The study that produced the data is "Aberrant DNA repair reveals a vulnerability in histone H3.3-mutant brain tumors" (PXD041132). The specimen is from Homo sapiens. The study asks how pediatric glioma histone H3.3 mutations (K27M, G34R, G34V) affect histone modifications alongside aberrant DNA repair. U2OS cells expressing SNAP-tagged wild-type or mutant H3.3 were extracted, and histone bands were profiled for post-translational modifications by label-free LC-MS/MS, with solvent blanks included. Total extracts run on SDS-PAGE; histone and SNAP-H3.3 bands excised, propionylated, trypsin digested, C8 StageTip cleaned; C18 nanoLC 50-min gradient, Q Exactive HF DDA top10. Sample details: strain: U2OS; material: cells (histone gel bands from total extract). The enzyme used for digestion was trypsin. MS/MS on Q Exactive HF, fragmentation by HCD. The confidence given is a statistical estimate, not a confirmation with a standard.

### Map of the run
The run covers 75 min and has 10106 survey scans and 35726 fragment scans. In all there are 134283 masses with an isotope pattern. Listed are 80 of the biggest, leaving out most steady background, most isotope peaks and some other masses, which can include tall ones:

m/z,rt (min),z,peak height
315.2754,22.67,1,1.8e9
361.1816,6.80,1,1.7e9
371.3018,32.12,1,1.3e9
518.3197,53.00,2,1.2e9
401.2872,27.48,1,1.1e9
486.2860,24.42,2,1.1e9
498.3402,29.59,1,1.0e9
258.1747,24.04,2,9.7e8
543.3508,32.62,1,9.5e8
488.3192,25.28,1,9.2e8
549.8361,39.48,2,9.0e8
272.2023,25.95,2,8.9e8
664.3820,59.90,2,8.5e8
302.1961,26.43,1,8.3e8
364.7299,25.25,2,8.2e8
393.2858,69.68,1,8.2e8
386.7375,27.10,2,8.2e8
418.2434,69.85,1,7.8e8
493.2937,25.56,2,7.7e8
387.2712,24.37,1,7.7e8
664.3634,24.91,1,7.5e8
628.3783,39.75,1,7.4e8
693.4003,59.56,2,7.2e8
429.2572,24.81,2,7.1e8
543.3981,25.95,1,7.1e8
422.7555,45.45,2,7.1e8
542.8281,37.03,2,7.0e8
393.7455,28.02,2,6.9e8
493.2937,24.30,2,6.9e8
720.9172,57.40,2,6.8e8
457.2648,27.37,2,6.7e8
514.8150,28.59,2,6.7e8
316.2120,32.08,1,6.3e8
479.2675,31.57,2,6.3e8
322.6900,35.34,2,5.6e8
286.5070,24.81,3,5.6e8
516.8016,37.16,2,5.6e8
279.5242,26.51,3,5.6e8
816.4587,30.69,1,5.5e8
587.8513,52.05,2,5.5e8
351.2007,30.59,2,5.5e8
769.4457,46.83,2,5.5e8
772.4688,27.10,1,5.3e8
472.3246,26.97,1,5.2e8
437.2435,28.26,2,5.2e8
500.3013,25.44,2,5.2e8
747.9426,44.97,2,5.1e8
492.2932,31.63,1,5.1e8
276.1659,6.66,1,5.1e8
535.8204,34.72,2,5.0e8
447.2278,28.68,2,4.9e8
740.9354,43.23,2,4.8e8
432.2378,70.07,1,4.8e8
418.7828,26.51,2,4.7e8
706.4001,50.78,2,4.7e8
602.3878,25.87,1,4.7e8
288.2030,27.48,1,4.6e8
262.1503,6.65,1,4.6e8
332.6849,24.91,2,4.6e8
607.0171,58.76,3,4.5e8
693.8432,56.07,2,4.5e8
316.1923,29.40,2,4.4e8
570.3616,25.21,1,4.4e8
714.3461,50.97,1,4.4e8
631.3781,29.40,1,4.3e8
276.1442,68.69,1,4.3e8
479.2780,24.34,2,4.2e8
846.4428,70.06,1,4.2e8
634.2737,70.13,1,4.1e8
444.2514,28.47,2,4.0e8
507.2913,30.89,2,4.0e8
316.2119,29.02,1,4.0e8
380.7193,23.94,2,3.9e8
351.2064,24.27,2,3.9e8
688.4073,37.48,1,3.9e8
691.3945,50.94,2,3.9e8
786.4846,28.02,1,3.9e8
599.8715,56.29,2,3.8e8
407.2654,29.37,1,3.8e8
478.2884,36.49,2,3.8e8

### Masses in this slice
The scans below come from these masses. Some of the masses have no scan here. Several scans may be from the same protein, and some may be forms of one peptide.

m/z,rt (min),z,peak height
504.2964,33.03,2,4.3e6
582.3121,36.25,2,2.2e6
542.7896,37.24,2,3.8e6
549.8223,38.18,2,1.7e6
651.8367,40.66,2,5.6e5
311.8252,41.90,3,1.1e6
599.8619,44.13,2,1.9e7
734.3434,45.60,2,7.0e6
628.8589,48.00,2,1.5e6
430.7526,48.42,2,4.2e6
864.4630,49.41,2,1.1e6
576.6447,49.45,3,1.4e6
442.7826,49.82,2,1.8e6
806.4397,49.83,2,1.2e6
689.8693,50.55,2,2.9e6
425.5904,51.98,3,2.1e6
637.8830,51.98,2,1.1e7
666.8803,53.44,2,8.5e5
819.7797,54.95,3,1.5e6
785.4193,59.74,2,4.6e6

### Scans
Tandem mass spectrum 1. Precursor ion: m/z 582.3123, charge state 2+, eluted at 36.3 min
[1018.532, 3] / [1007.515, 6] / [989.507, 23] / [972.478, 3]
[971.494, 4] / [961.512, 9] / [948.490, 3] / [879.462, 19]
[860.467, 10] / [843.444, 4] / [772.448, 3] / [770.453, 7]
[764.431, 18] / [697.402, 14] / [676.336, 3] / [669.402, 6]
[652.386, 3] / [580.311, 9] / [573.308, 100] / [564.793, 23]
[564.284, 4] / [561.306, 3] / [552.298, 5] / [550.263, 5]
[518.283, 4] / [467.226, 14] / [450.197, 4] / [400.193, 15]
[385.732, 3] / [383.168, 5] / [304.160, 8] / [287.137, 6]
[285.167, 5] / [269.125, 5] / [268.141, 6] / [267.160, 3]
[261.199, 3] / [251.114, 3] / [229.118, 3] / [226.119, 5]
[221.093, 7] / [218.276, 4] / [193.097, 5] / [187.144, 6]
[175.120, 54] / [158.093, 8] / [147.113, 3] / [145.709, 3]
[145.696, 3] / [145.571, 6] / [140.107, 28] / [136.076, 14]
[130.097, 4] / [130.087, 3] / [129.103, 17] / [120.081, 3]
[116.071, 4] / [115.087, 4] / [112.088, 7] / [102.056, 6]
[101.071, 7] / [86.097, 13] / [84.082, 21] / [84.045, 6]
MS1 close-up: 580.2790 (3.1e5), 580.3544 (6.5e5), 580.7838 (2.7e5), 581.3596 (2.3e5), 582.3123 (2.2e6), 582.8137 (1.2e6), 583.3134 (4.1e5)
Assignment: QRDK[Propionyl]LYER
Confidence: 90%
Peaks accounted for: immonium E-H2O at 84.045, immonium L/I at 86.097, a1 at 101.071, immonium E at 102.056, immonium R-NH3 at 112.088, immonium Y at 136.076, y1-NH3 at 158.093, y1 at 175.120, b2-H2O at 267.160, b2-NH3 at 268.141, b2 at 285.167, y2-NH3 at 287.137, y2 at 304.160, b3-NH3 at 383.168, b3 at 400.193, y3-NH3 at 450.197, y3 at 467.226, y7²⁺ at 518.283, parent-H2O²⁺ at 573.308, y4 at 580.311, a5 at 669.402, b5 at 697.402, y5 at 764.431, b6-NH3 at 843.444, b6 at 860.467, y6 at 879.462, a7 at 961.512, b7-H2O at 971.494, b7-NH3 at 972.478, b7 at 989.507, y7-NH3 at 1018.532

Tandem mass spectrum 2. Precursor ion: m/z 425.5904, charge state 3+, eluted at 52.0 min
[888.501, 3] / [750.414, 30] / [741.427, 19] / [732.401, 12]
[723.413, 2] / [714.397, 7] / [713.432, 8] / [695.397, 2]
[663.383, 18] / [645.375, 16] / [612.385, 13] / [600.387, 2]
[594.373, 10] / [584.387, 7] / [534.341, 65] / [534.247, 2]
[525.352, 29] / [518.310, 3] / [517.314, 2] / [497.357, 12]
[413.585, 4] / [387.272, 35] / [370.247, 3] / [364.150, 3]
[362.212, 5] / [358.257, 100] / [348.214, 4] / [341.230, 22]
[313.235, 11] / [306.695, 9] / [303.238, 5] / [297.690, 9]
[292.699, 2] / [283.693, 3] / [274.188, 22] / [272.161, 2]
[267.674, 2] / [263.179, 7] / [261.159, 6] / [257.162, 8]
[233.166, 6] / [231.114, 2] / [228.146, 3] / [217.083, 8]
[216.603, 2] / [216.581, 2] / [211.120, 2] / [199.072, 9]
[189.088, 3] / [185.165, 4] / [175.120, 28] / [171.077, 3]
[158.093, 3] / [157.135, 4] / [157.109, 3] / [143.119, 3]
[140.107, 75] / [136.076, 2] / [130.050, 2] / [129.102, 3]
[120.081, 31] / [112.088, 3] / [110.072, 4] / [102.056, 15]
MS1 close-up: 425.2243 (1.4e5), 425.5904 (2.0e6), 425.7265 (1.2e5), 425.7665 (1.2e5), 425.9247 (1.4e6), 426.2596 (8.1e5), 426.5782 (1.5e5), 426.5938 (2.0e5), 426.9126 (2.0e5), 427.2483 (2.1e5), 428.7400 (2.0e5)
Assignment: RALK[Propionyl]SEFLVR
Confidence: 90%
Peaks accounted for: immonium E at 102.056, immonium R-NH3 at 112.088, immonium F at 120.081, y1-H2O at 157.109, y1-NH3 at 158.093, y1 at 175.120, internal SE-CO at 189.088, internal SE-H2O at 199.072, b2-NH3 at 211.120, internal SE at 217.083, b2 at 228.146, internal FL-CO at 233.166, y2-NH3 at 257.162, internal FL at 261.159, b4²⁺ at 263.179, y4²⁺ at 267.674, internal K[Propionyl]S at 272.161, y2 at 274.188, b5-H2O²⁺ at 297.690, b5²⁺ at 306.695, a3 at 313.235, b3 at 341.230, b6-H2O²⁺ at 362.212, internal SEF at 364.150, y3-NH3 at 370.247, y3 at 387.272, a4 at 497.357, y4-NH3 at 517.314, b4 at 525.352, y4 at 534.341, a5 at 584.387, b5-H2O at 594.373, b5 at 612.385, y5-H2O at 645.375, y5 at 663.383, a6 at 713.432, b6-H2O at 723.413, y6-H2O at 732.401, b6 at 741.427, y6 at 750.414, b7 at 888.501

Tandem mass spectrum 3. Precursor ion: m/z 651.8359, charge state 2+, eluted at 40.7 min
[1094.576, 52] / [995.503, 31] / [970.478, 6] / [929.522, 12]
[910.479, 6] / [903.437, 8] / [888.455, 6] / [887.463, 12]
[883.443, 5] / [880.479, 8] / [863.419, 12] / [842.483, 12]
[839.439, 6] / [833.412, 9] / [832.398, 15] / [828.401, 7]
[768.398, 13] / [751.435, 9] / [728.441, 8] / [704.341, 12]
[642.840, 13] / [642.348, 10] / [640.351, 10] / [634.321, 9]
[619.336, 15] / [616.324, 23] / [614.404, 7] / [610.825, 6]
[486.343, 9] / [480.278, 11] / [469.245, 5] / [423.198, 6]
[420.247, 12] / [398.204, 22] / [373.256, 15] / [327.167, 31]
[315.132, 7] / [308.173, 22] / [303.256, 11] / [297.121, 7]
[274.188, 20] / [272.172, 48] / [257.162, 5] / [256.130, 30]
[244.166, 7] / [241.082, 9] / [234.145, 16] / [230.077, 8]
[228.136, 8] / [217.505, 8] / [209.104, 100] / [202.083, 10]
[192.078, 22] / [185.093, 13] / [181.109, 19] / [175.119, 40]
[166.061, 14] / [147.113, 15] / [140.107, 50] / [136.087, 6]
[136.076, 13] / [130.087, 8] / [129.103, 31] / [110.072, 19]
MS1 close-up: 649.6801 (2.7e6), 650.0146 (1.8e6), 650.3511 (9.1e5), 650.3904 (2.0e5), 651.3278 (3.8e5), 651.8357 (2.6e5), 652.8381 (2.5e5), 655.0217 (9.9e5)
Assignment: AHVDEFK[Propionyl]SVSK
Confidence: 90%
Peaks accounted for: immonium H at 110.072, y1-H2O at 129.103, y1-NH3 at 130.087, y1 at 147.113, a2 at 181.109, b2 at 209.104, y2 at 234.145, b3 at 308.173, y4 at 420.247, b4 at 423.198, y10²⁺ at 616.324, parent-H2O²⁺ at 642.840, y6 at 751.435, y7 at 880.479, y8 at 995.503, y9 at 1094.576

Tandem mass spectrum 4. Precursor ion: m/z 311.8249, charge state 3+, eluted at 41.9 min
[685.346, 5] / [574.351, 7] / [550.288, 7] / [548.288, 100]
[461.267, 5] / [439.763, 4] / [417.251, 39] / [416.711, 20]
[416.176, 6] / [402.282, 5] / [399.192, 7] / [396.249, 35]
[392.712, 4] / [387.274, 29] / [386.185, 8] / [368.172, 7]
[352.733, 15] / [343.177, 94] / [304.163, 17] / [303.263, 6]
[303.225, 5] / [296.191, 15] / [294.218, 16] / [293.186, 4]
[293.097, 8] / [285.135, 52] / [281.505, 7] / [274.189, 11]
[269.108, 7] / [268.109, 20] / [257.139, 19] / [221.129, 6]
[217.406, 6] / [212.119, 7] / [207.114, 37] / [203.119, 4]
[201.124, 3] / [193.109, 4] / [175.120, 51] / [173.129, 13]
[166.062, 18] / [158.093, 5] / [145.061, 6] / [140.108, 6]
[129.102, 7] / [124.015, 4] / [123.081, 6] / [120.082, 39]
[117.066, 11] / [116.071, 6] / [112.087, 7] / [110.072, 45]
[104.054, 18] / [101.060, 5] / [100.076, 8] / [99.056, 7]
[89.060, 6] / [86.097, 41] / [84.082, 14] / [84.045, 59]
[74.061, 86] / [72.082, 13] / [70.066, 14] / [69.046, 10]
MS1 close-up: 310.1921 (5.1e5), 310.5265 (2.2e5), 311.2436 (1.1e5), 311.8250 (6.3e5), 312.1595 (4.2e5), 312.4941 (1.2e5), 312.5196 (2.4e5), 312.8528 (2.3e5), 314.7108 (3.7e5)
Assignment: TFHMLER
Confidence: 99%
Peaks accounted for: a1 at 74.061, immonium E-H2O at 84.045, immonium L/I at 86.097, immonium M at 104.054, immonium H at 110.072, immonium R-NH3 at 112.087, immonium F at 120.082, y1-NH3 at 158.093, y1 at 175.120, a2 at 221.129, internal FH-CO at 257.139, internal HM at 269.108, internal FH at 285.135, y2 at 304.163, y5²⁺ at 343.177, b3-H2O at 368.172, b3 at 386.185, internal FHM at 416.176, y6²⁺ at 416.711, y3 at 417.251, y4 at 548.288, y5 at 685.346

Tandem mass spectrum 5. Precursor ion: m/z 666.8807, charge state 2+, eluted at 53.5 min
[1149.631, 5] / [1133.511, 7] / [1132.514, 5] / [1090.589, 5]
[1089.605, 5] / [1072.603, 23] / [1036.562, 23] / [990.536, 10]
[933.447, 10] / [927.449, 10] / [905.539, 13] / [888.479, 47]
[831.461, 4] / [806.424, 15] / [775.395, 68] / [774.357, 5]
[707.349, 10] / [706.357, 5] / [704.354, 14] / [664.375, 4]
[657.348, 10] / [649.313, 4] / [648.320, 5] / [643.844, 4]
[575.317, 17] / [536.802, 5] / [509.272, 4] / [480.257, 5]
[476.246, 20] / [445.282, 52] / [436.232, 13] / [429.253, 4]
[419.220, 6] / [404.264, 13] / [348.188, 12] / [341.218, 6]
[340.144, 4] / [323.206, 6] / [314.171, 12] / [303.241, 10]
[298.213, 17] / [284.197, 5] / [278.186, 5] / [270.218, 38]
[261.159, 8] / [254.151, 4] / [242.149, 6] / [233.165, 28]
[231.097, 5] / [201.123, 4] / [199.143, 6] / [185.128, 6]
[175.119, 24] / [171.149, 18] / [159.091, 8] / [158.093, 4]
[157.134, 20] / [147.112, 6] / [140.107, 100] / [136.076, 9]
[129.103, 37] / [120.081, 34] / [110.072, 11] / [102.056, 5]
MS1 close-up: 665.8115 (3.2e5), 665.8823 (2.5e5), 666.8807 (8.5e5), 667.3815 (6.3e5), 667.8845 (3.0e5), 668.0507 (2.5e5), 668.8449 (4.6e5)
Assignment: FLK[Propionyl]IAEVGAGGSK
Confidence: 90%
Peaks accounted for: immonium E at 102.056, immonium F at 120.081, y1-H2O at 129.103, y1 at 147.112, a2 at 233.165, b2 at 261.159, internal IAE at 314.171, y4 at 348.188, y5 at 419.220, b7²⁺ at 429.253, y10-NH3²⁺ at 436.232, b3 at 445.282, y6 at 476.246, y11²⁺ at 536.802, y7 at 575.317, y8 at 704.354, y9 at 775.395, y10 at 888.479, y11 at 1072.603

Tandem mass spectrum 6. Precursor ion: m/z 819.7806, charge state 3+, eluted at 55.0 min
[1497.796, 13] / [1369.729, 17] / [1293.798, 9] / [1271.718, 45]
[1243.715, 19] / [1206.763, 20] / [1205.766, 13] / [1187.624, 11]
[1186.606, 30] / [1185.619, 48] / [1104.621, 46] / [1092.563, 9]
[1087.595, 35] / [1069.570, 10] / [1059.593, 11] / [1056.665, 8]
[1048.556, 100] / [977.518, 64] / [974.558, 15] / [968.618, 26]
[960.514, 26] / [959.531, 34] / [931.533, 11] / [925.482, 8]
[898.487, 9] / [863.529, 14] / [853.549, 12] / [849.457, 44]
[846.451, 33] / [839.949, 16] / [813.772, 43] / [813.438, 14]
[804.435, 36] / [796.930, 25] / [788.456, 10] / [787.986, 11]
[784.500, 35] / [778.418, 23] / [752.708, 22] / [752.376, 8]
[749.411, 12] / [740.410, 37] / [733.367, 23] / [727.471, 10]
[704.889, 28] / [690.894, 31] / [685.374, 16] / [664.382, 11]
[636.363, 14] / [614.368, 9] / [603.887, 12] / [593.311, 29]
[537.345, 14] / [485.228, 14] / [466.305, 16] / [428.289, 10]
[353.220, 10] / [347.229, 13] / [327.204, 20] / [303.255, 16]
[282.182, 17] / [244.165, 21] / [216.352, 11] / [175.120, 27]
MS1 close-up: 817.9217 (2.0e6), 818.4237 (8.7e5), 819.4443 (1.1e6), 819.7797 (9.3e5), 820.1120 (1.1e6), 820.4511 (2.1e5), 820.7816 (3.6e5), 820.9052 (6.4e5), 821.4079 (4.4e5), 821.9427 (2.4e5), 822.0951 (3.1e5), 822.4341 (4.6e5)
Assignment: YRELGNIIQK[Propionyl]HAQANGFSVVR isolated at M+1
Confidence: 90%
Peaks accounted for: y1 at 175.120, y11²⁺ at 593.311, b10²⁺ at 636.363, y6 at 664.382, y12²⁺ at 685.374, b11²⁺ at 704.889, b6 at 733.367, b12²⁺ at 740.410, y13²⁺ at 749.411, y7 at 778.418, y14-H2O²⁺ at 796.930, b13²⁺ at 804.435, parent-H2O³⁺ at 813.438, parent-NH3³⁺ at 813.772, b14²⁺ at 839.949, b7 at 846.451, y8 at 849.457, b16²⁺ at 925.482, a8 at 931.533, b8 at 959.531, y9 at 977.518, y10 at 1048.556, a9 at 1059.593, b9-H2O at 1069.570, b9 at 1087.595, y11 at 1185.619, a10 at 1243.715, b10 at 1271.718, y12 at 1369.729, y13 at 1497.796

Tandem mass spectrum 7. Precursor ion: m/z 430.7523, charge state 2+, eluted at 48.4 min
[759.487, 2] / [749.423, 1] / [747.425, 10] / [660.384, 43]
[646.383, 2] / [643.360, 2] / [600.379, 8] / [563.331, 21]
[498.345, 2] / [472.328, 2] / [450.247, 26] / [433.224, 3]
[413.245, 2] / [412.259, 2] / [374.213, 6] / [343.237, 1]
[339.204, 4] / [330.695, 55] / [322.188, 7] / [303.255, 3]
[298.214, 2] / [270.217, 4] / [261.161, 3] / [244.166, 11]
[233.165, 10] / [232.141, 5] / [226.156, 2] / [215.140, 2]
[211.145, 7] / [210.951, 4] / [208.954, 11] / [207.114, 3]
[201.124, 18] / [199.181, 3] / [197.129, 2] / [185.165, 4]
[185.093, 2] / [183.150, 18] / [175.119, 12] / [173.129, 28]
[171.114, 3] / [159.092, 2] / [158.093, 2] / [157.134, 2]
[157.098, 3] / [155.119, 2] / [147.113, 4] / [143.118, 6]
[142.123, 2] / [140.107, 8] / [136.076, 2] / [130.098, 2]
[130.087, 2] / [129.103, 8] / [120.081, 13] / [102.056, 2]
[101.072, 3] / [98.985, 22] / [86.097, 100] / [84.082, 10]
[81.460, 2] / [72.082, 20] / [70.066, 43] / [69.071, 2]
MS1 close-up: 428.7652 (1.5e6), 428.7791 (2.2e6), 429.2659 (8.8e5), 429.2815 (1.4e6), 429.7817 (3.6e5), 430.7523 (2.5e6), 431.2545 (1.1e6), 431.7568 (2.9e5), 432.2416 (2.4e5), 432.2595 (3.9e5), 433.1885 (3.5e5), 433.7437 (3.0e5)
Assignment: ISPLQFR
Confidence: 90%
Next best: LSPLQFR 5%
Leucine and isoleucine cannot be told apart here.
Peaks accounted for (first sequence): immonium P at 70.066, immonium L/I at 86.097, immonium Q at 101.072, immonium F at 120.081, internal SP-CO at 157.098, y1-NH3 at 158.093, a2 at 173.129, y1 at 175.119, internal PL-CO at 183.150, internal SP at 185.093, b2 at 201.124, internal PL at 211.145, y2 at 322.188, y5²⁺ at 330.695, internal PLQ at 339.204, y6²⁺ at 374.213, y3-NH3 at 433.224, y3 at 450.247, y4 at 563.331, y5-NH3 at 643.360, y5 at 660.384

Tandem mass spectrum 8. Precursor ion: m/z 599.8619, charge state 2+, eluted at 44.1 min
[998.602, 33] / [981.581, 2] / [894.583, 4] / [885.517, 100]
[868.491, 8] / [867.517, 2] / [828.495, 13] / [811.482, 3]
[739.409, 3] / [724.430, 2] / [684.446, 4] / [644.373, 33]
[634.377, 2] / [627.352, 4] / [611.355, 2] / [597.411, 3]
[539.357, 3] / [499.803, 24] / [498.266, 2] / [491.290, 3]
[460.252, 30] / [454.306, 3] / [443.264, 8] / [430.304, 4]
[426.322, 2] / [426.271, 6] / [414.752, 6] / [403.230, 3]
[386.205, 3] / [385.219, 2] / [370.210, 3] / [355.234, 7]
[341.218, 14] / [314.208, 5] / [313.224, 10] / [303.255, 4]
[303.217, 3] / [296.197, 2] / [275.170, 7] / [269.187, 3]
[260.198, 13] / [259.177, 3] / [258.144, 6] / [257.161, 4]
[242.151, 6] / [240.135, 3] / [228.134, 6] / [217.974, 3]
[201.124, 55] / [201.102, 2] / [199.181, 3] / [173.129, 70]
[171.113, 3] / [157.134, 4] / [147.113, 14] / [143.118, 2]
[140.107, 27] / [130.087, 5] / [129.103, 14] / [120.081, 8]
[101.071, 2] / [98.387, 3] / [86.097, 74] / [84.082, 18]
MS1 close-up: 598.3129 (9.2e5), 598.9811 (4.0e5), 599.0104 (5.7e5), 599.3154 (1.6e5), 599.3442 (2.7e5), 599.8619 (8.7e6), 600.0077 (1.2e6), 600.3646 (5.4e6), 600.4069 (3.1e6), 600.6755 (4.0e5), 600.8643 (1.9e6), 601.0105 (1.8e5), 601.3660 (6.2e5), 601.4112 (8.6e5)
Assignment: SLIGK[Propionyl]K[Propionyl]GQQK
Confidence: 90%
Peaks accounted for: immonium K-NH3 at 84.082, immonium L/I at 86.097, immonium Q at 101.071, y1-H2O at 129.103, y1-NH3 at 130.087, internal IG-CO at 143.118, y1 at 147.113, internal IG at 171.113, a2 at 173.129, b2 at 201.124, internal GK[Propionyl] at 242.151, y2-H2O at 257.161, y2-NH3 at 258.144, y2 at 275.170, b3-H2O at 296.197, b3 at 314.208, internal IGK[Propionyl] at 355.234, internal K[Propionyl]GQ at 370.210, y3-H2O at 385.219, y3-NH3 at 386.205, y3 at 403.230, y6²⁺ at 414.752, internal GK[Propionyl]K[Propionyl] at 426.271, y7²⁺ at 443.264, y4 at 460.252, y8-NH3²⁺ at 491.290, internal K[Propionyl]GQQ at 498.266, y8²⁺ at 499.803, internal IGK[Propionyl]K[Propionyl] at 539.357, y5-NH3 at 627.352, y5 at 644.373, y6 at 828.495, y7-NH3 at 868.491, y7 at 885.517, y8-NH3 at 981.581, y8 at 998.602

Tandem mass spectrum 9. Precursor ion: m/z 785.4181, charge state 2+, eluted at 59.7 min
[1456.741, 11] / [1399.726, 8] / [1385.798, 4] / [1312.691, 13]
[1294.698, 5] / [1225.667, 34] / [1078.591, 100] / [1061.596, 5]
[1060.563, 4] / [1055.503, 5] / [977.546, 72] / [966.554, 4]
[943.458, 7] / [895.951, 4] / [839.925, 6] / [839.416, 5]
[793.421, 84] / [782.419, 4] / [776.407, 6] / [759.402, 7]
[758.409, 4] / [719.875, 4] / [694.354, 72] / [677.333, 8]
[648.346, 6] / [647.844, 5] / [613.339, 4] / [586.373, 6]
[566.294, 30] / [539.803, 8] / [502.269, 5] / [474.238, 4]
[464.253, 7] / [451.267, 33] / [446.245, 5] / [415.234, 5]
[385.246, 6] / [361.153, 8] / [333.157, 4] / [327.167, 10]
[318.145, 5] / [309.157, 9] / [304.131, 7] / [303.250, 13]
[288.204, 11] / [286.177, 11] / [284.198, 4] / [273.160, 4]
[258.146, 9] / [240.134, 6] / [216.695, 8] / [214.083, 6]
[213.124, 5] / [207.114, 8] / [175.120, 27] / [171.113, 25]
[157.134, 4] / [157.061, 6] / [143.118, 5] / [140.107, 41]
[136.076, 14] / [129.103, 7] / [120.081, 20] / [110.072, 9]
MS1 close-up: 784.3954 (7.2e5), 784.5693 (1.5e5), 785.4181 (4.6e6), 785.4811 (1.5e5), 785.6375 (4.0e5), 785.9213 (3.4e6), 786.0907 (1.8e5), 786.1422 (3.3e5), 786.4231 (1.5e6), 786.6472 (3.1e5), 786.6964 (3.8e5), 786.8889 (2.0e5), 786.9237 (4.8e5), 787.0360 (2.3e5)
Assignment: LGSSFTK[Propionyl]VQDYLR
Confidence: 90%
Peaks accounted for: immonium F at 120.081, immonium Y at 136.076, a2 at 143.118, b2 at 171.113, y1 at 175.120, b3-H2O at 240.134, b3 at 258.146, internal K[Propionyl]V at 284.198, internal TK[Propionyl] at 286.177, y2 at 288.204, b4-H2O at 327.167, internal TK[Propionyl]V at 385.246, y3 at 451.267, b5-H2O at 474.238, y8²⁺ at 539.803, y4 at 566.294, y9²⁺ at 613.339, y10-H2O²⁺ at 647.844, y10-H2O²⁺ 13C at 648.346, y5-NH3 at 677.333, y5 at 694.354, y12-H2O²⁺ at 719.875, b7-H2O at 759.402, parent-H2O²⁺ at 776.407, y6 at 793.421, y7 at 977.546, y8 at 1078.591, y9 at 1225.667, y10-H2O at 1294.698, y10 at 1312.691, y11 at 1399.726, y12 at 1456.741

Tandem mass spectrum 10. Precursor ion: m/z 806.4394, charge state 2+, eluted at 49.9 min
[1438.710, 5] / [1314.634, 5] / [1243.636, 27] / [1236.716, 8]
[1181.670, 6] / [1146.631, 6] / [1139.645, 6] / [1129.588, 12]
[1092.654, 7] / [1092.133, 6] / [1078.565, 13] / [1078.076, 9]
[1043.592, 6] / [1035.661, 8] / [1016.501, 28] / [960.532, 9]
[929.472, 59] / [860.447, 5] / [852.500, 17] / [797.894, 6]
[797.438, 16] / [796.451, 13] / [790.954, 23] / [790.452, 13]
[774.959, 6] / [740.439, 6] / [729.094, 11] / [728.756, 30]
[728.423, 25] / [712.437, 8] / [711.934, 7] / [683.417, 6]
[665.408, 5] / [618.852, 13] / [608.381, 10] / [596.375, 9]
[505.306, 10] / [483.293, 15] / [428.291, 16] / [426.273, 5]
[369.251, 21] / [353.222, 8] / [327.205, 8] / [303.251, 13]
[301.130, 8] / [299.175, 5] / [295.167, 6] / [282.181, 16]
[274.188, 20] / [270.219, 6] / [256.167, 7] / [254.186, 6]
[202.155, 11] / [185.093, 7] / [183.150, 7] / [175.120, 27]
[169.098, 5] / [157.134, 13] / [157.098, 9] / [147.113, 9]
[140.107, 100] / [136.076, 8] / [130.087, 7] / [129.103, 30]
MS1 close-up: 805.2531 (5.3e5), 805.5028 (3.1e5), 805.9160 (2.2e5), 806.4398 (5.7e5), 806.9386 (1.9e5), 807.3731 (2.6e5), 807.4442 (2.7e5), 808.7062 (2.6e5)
Assignment: K[Propionyl]K[Propionyl]NLSPGAVESDVR
Confidence: 40%
Peaks accounted for: a1 at 157.134, y1 at 175.120, y2 at 274.188, b2 at 369.251, b3 at 483.293, b4 at 596.375, b5 at 683.417, parent-H2O²⁺ at 797.438, y9 at 929.472, y10 at 1016.501, y11 at 1129.588, y12 at 1243.636

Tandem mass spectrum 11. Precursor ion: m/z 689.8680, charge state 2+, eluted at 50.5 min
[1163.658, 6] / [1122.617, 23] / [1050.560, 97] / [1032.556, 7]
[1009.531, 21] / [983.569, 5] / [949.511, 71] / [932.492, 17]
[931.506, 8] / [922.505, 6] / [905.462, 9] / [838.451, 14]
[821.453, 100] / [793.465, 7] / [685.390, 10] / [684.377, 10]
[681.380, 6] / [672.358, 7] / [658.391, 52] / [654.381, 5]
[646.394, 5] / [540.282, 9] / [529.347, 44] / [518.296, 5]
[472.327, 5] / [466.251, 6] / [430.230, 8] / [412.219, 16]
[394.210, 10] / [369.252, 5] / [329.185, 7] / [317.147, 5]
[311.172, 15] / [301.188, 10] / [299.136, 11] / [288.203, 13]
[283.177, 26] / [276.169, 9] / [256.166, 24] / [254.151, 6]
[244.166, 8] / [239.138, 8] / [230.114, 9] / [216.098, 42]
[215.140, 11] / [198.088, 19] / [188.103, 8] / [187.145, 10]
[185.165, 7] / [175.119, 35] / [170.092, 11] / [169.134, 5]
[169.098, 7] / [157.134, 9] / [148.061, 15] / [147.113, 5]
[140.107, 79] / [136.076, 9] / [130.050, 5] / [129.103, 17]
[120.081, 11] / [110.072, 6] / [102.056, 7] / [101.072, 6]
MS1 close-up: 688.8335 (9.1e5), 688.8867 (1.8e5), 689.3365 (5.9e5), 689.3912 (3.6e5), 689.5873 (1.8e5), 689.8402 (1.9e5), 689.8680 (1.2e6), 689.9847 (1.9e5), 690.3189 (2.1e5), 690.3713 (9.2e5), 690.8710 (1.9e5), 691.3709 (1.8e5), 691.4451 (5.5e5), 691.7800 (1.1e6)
Assignment: GGTLTQYEGK[Propionyl]LR
Confidence: 90%
Peaks accounted for: immonium Q at 101.072, immonium E at 102.056, immonium Y at 136.076, y1 at 175.119, internal TL-CO at 187.145, a3 at 188.103, b3-H2O at 198.088, internal TL at 215.140, b3 at 216.098, internal TQ at 230.114, y2 at 288.203, a4 at 301.188, b4-H2O at 311.172, b4 at 329.185, b5-H2O at 412.219, b5 at 430.230, y7-H2O²⁺ at 466.251, y3 at 472.327, y4 at 529.347, b6-H2O at 540.282, y5 at 658.391, y6 at 821.453, y7-H2O at 931.506, y7-NH3 at 932.492, y7 at 949.511, y8-H2O at 1032.556, y8 at 1050.560

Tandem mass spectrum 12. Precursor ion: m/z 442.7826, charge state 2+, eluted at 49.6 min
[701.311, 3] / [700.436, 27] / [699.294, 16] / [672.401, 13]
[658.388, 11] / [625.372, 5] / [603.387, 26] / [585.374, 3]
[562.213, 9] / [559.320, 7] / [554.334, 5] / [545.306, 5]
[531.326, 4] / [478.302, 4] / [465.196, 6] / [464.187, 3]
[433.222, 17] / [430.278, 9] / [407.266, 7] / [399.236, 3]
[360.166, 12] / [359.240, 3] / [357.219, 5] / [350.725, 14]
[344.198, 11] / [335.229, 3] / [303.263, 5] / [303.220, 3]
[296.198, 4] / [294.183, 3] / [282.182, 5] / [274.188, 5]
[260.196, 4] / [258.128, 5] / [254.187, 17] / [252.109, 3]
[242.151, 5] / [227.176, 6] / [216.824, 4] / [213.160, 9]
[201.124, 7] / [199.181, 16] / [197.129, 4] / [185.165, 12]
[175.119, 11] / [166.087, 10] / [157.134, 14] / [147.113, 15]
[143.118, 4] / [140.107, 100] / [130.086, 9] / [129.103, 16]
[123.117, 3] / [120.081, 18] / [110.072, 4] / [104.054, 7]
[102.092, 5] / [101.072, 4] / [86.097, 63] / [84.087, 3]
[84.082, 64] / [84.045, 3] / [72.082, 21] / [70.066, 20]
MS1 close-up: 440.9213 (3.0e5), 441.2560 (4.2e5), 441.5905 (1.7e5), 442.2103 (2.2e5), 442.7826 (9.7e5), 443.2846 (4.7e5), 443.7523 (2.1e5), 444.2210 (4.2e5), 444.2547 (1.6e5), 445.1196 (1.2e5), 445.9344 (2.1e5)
Assignment: K[Propionyl]PPVFLK
Confidence: 90%
Peaks accounted for: immonium P at 70.066, immonium V at 72.082, immonium K-NH3 at 84.082, immonium L/I at 86.097, immonium F at 120.081, y1-H2O at 129.103, y1-NH3 at 130.086, y1 at 147.113, a1 at 157.134, a2 at 254.187, y2 at 260.196, b2 at 282.182, internal PPV at 294.183, internal PVF at 344.198, y6²⁺ at 350.725, y3 at 407.266, b4 at 478.302, internal PPVFL at 554.334, y5 at 603.387, b5 at 625.372, y6 at 700.436

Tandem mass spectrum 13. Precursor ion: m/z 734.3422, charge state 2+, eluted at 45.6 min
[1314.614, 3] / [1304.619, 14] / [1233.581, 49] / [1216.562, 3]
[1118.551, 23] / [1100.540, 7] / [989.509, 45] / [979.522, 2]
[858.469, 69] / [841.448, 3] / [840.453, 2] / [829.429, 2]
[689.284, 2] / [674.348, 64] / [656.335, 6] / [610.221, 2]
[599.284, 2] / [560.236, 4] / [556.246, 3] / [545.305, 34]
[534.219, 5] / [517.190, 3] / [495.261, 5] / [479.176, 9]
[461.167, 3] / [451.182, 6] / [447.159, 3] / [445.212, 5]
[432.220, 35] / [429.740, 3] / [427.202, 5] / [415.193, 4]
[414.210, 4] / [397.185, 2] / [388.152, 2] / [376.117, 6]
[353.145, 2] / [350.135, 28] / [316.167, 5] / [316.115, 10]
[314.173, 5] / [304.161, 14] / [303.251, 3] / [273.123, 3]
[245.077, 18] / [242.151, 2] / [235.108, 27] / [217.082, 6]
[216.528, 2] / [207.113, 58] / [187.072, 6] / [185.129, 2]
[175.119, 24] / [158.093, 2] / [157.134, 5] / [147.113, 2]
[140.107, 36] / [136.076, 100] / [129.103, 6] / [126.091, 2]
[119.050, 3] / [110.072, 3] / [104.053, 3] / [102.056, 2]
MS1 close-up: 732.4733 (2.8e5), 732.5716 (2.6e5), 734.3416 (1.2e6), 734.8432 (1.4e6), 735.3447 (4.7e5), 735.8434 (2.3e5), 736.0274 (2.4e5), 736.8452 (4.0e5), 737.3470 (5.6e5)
Assignment: YADEMK[Propionyl]EIQER
Confidence: 90%
Peaks accounted for: immonium E at 102.056, immonium M at 104.053, immonium Y at 136.076, y1-NH3 at 158.093, y1 at 175.119, internal AD at 187.072, a2 at 207.113, internal DE-CO at 217.082, b2 at 235.108, internal IQ at 242.151, internal DE at 245.077, y2 at 304.161, internal K[Propionyl]E at 314.173, internal ADE at 316.115, internal MK[Propionyl] at 316.167, b3 at 350.135, internal DEM at 376.117, y3-H2O at 414.210, y3-NH3 at 415.193, internal EMK[Propionyl]-H2O at 427.202, y6²⁺ at 429.740, y3 at 432.220, internal EMK[Propionyl] at 445.212, a4 at 451.182, b4-H2O at 461.167, b4 at 479.176, y7²⁺ at 495.261, y4 at 545.305, internal DEMK[Propionyl] at 560.236, b5 at 610.221, y5-H2O at 656.335, y5 at 674.348, y6-H2O at 840.453, y6-NH3 at 841.448, y6 at 858.469, y7 at 989.509, y8-H2O at 1100.540, y8 at 1118.551, y9-NH3 at 1216.562, y9 at 1233.581, y10 at 1304.619

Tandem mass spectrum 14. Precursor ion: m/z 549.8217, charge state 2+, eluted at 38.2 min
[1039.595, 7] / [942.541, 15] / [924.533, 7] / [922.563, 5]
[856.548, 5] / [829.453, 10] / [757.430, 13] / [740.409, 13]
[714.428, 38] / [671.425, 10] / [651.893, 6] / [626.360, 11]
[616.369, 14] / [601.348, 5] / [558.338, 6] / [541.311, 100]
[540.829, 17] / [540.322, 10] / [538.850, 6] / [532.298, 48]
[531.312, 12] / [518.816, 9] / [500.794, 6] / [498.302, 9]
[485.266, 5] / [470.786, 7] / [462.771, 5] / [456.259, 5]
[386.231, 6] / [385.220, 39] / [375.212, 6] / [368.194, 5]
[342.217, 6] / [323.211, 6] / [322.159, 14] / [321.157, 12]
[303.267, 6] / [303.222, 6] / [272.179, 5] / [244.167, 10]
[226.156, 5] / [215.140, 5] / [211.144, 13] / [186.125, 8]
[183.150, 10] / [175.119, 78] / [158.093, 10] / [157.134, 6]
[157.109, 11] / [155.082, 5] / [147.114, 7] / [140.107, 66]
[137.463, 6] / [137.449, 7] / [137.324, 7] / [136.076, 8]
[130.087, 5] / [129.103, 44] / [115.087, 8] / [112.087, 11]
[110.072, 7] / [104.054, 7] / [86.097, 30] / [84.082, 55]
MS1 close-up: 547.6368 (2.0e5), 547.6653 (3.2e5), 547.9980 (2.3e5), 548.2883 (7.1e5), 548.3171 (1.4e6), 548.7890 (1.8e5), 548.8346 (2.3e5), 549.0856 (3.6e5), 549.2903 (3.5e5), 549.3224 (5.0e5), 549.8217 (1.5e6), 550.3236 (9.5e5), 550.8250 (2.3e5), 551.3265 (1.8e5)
Assignment: RLDIQNK[Propionyl]R
Confidence: 90%
Peaks accounted for: immonium L/I at 86.097, immonium R-NH3 at 112.087, y1-H2O at 157.109, y1-NH3 at 158.093, y1 at 175.119, y2-NH3 at 342.217, b3-NH3 at 368.194, b3 at 385.220, y3-NH3 at 456.259, b7²⁺ at 462.771, b4 at 498.302, parent-NH3²⁺ at 541.311, y4 at 601.348, b5 at 626.360, y5 at 714.428, b6 at 740.409, y6 at 829.453, b7 at 924.533, y7 at 942.541

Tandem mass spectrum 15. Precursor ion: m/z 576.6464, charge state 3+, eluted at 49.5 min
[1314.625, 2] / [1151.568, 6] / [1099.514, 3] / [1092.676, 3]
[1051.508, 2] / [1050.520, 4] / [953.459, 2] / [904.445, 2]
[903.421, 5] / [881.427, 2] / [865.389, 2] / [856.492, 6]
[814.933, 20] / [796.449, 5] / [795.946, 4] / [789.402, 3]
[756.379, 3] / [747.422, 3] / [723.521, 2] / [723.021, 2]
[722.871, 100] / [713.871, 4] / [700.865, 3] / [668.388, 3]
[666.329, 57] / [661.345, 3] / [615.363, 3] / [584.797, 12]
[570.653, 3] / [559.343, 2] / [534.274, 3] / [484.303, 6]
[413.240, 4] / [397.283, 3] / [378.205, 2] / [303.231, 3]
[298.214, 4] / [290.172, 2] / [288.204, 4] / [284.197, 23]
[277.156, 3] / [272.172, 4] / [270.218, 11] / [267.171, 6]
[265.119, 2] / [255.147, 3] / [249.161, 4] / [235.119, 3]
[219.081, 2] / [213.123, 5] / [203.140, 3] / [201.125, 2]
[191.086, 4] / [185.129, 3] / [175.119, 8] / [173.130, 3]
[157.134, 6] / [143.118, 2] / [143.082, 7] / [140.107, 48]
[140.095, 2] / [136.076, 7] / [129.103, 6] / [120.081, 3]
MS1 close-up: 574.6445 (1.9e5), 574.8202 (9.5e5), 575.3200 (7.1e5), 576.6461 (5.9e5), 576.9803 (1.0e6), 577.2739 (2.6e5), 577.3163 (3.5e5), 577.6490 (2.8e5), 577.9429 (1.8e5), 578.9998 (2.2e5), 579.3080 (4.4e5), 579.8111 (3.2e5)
Assignment: VK[Propionyl]IYTFNQSRYPR
Confidence: 90%
Peaks accounted for: immonium F at 120.081, immonium Y at 136.076, y1 at 175.119, internal IY-CO at 249.161, y2-NH3 at 255.147, internal YT at 265.119, b2-NH3 at 267.171, internal K[Propionyl]I-CO at 270.218, y2 at 272.172, internal IY at 277.156, b2 at 284.197, internal K[Propionyl]I at 298.214, internal IYT at 378.205, b3 at 397.283, y8²⁺ at 534.274, y9²⁺ at 584.797, y5-NH3 at 661.345, y10²⁺ at 666.329, y11-H2O²⁺ at 713.871, y11²⁺ at 722.871, y6-NH3 at 789.402, y12²⁺ at 814.933, y8-NH3 at 1050.520, y9-NH3 at 1151.568, y10-NH3 at 1314.625

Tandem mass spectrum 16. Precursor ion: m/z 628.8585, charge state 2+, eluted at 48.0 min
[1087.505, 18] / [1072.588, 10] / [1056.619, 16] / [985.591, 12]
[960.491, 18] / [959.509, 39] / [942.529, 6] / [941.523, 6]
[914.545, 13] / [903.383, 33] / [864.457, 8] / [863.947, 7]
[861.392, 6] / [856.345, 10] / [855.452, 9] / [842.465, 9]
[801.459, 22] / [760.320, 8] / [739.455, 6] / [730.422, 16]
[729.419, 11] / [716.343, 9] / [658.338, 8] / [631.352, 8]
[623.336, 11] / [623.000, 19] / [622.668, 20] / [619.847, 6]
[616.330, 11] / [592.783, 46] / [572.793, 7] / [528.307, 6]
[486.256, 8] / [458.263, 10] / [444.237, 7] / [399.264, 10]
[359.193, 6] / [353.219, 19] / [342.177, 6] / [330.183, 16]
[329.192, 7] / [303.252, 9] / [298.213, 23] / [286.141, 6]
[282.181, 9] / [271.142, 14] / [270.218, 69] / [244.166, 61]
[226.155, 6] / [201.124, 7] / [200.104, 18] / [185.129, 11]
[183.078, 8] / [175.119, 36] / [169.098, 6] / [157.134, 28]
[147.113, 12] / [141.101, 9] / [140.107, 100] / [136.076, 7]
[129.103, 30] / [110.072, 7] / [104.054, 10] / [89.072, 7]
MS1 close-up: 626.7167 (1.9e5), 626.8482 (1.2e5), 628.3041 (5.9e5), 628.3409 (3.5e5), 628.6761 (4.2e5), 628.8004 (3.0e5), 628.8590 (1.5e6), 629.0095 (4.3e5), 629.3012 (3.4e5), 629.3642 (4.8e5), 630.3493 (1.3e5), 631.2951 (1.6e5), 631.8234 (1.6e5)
Assignment: K[Propionyl]LTELGTVDPK
Confidence: 90%
Peaks accounted for: y1-H2O at 129.103, y1 at 147.113, a1 at 157.134, y2-H2O at 226.155, y2 at 244.166, a2 at 270.218, b2 at 298.213, y3 at 359.193, b3 at 399.264, y4 at 458.263, b4 at 528.307, y6 at 616.330, parent-H2O²⁺ at 619.847, y7 at 729.419, y9 at 959.509, y10 at 1072.588

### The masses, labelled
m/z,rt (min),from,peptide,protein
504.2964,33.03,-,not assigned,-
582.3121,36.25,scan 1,QRDK[Propionyl]LYER,PURB
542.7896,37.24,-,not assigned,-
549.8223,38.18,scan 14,RLDIQNK[Propionyl]R,PURB
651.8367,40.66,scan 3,AHVDEFK[Propionyl]SVSK,UGP2
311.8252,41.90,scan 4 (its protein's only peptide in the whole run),TFHMLER,FIBP (rests on one peptide)
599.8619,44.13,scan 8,SLIGK[Propionyl]K[Propionyl]GQQK,H2AZ1 (or a close relative)
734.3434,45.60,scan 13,YADEMK[Propionyl]EIQER,PURB
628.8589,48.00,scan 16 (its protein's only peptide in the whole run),K[Propionyl]LTELGTVDPK,IQGAP1 (rests on one peptide)
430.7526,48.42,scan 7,ISPLQFR,COPA (or a close relative)
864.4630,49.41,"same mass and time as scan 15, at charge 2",VK[Propionyl]IYTFNQSRYPR,UGP2
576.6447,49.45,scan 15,VK[Propionyl]IYTFNQSRYPR,UGP2
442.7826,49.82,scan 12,K[Propionyl]PPVFLK,FAHD2A (or a close relative)
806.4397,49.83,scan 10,K[Propionyl]K[Propionyl]NLSPGAVESDVR (only a guess),"COPA, if the peptide is right"
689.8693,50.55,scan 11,GGTLTQYEGK[Propionyl]LR,UGP2
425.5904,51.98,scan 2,RALK[Propionyl]SEFLVR,PURB (or a close relative)
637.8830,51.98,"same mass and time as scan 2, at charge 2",RALK[Propionyl]SEFLVR,PURB (or a close relative)
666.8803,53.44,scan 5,FLK[Propionyl]IAEVGAGGSK,PURB
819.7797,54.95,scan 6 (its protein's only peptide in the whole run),YRELGNIIQK[Propionyl]HAQANGFSVVR isolated at M+1,METAP1 (rests on one peptide)
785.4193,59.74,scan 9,LGSSFTK[Propionyl]VQDYLR,UGP2

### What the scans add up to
- Scans 1, 2, 5, 13 and 14: 5 peptides of Transcriptional regulator protein Pur-beta (PURB, Q96QR8). These scans cover residues 38-45, 58-70, 117-126 and 275-293 of its 312 residues. 1 of the peptides could also come from a close relative.
- Scans 3, 9, 11 and 15: 4 peptides of UTP--glucose-1-phosphate uridylyltransferase (UGP2, Q16851). These scans cover residues 183-195, 292-303, 313-323 and 432-444 of its 508 residues.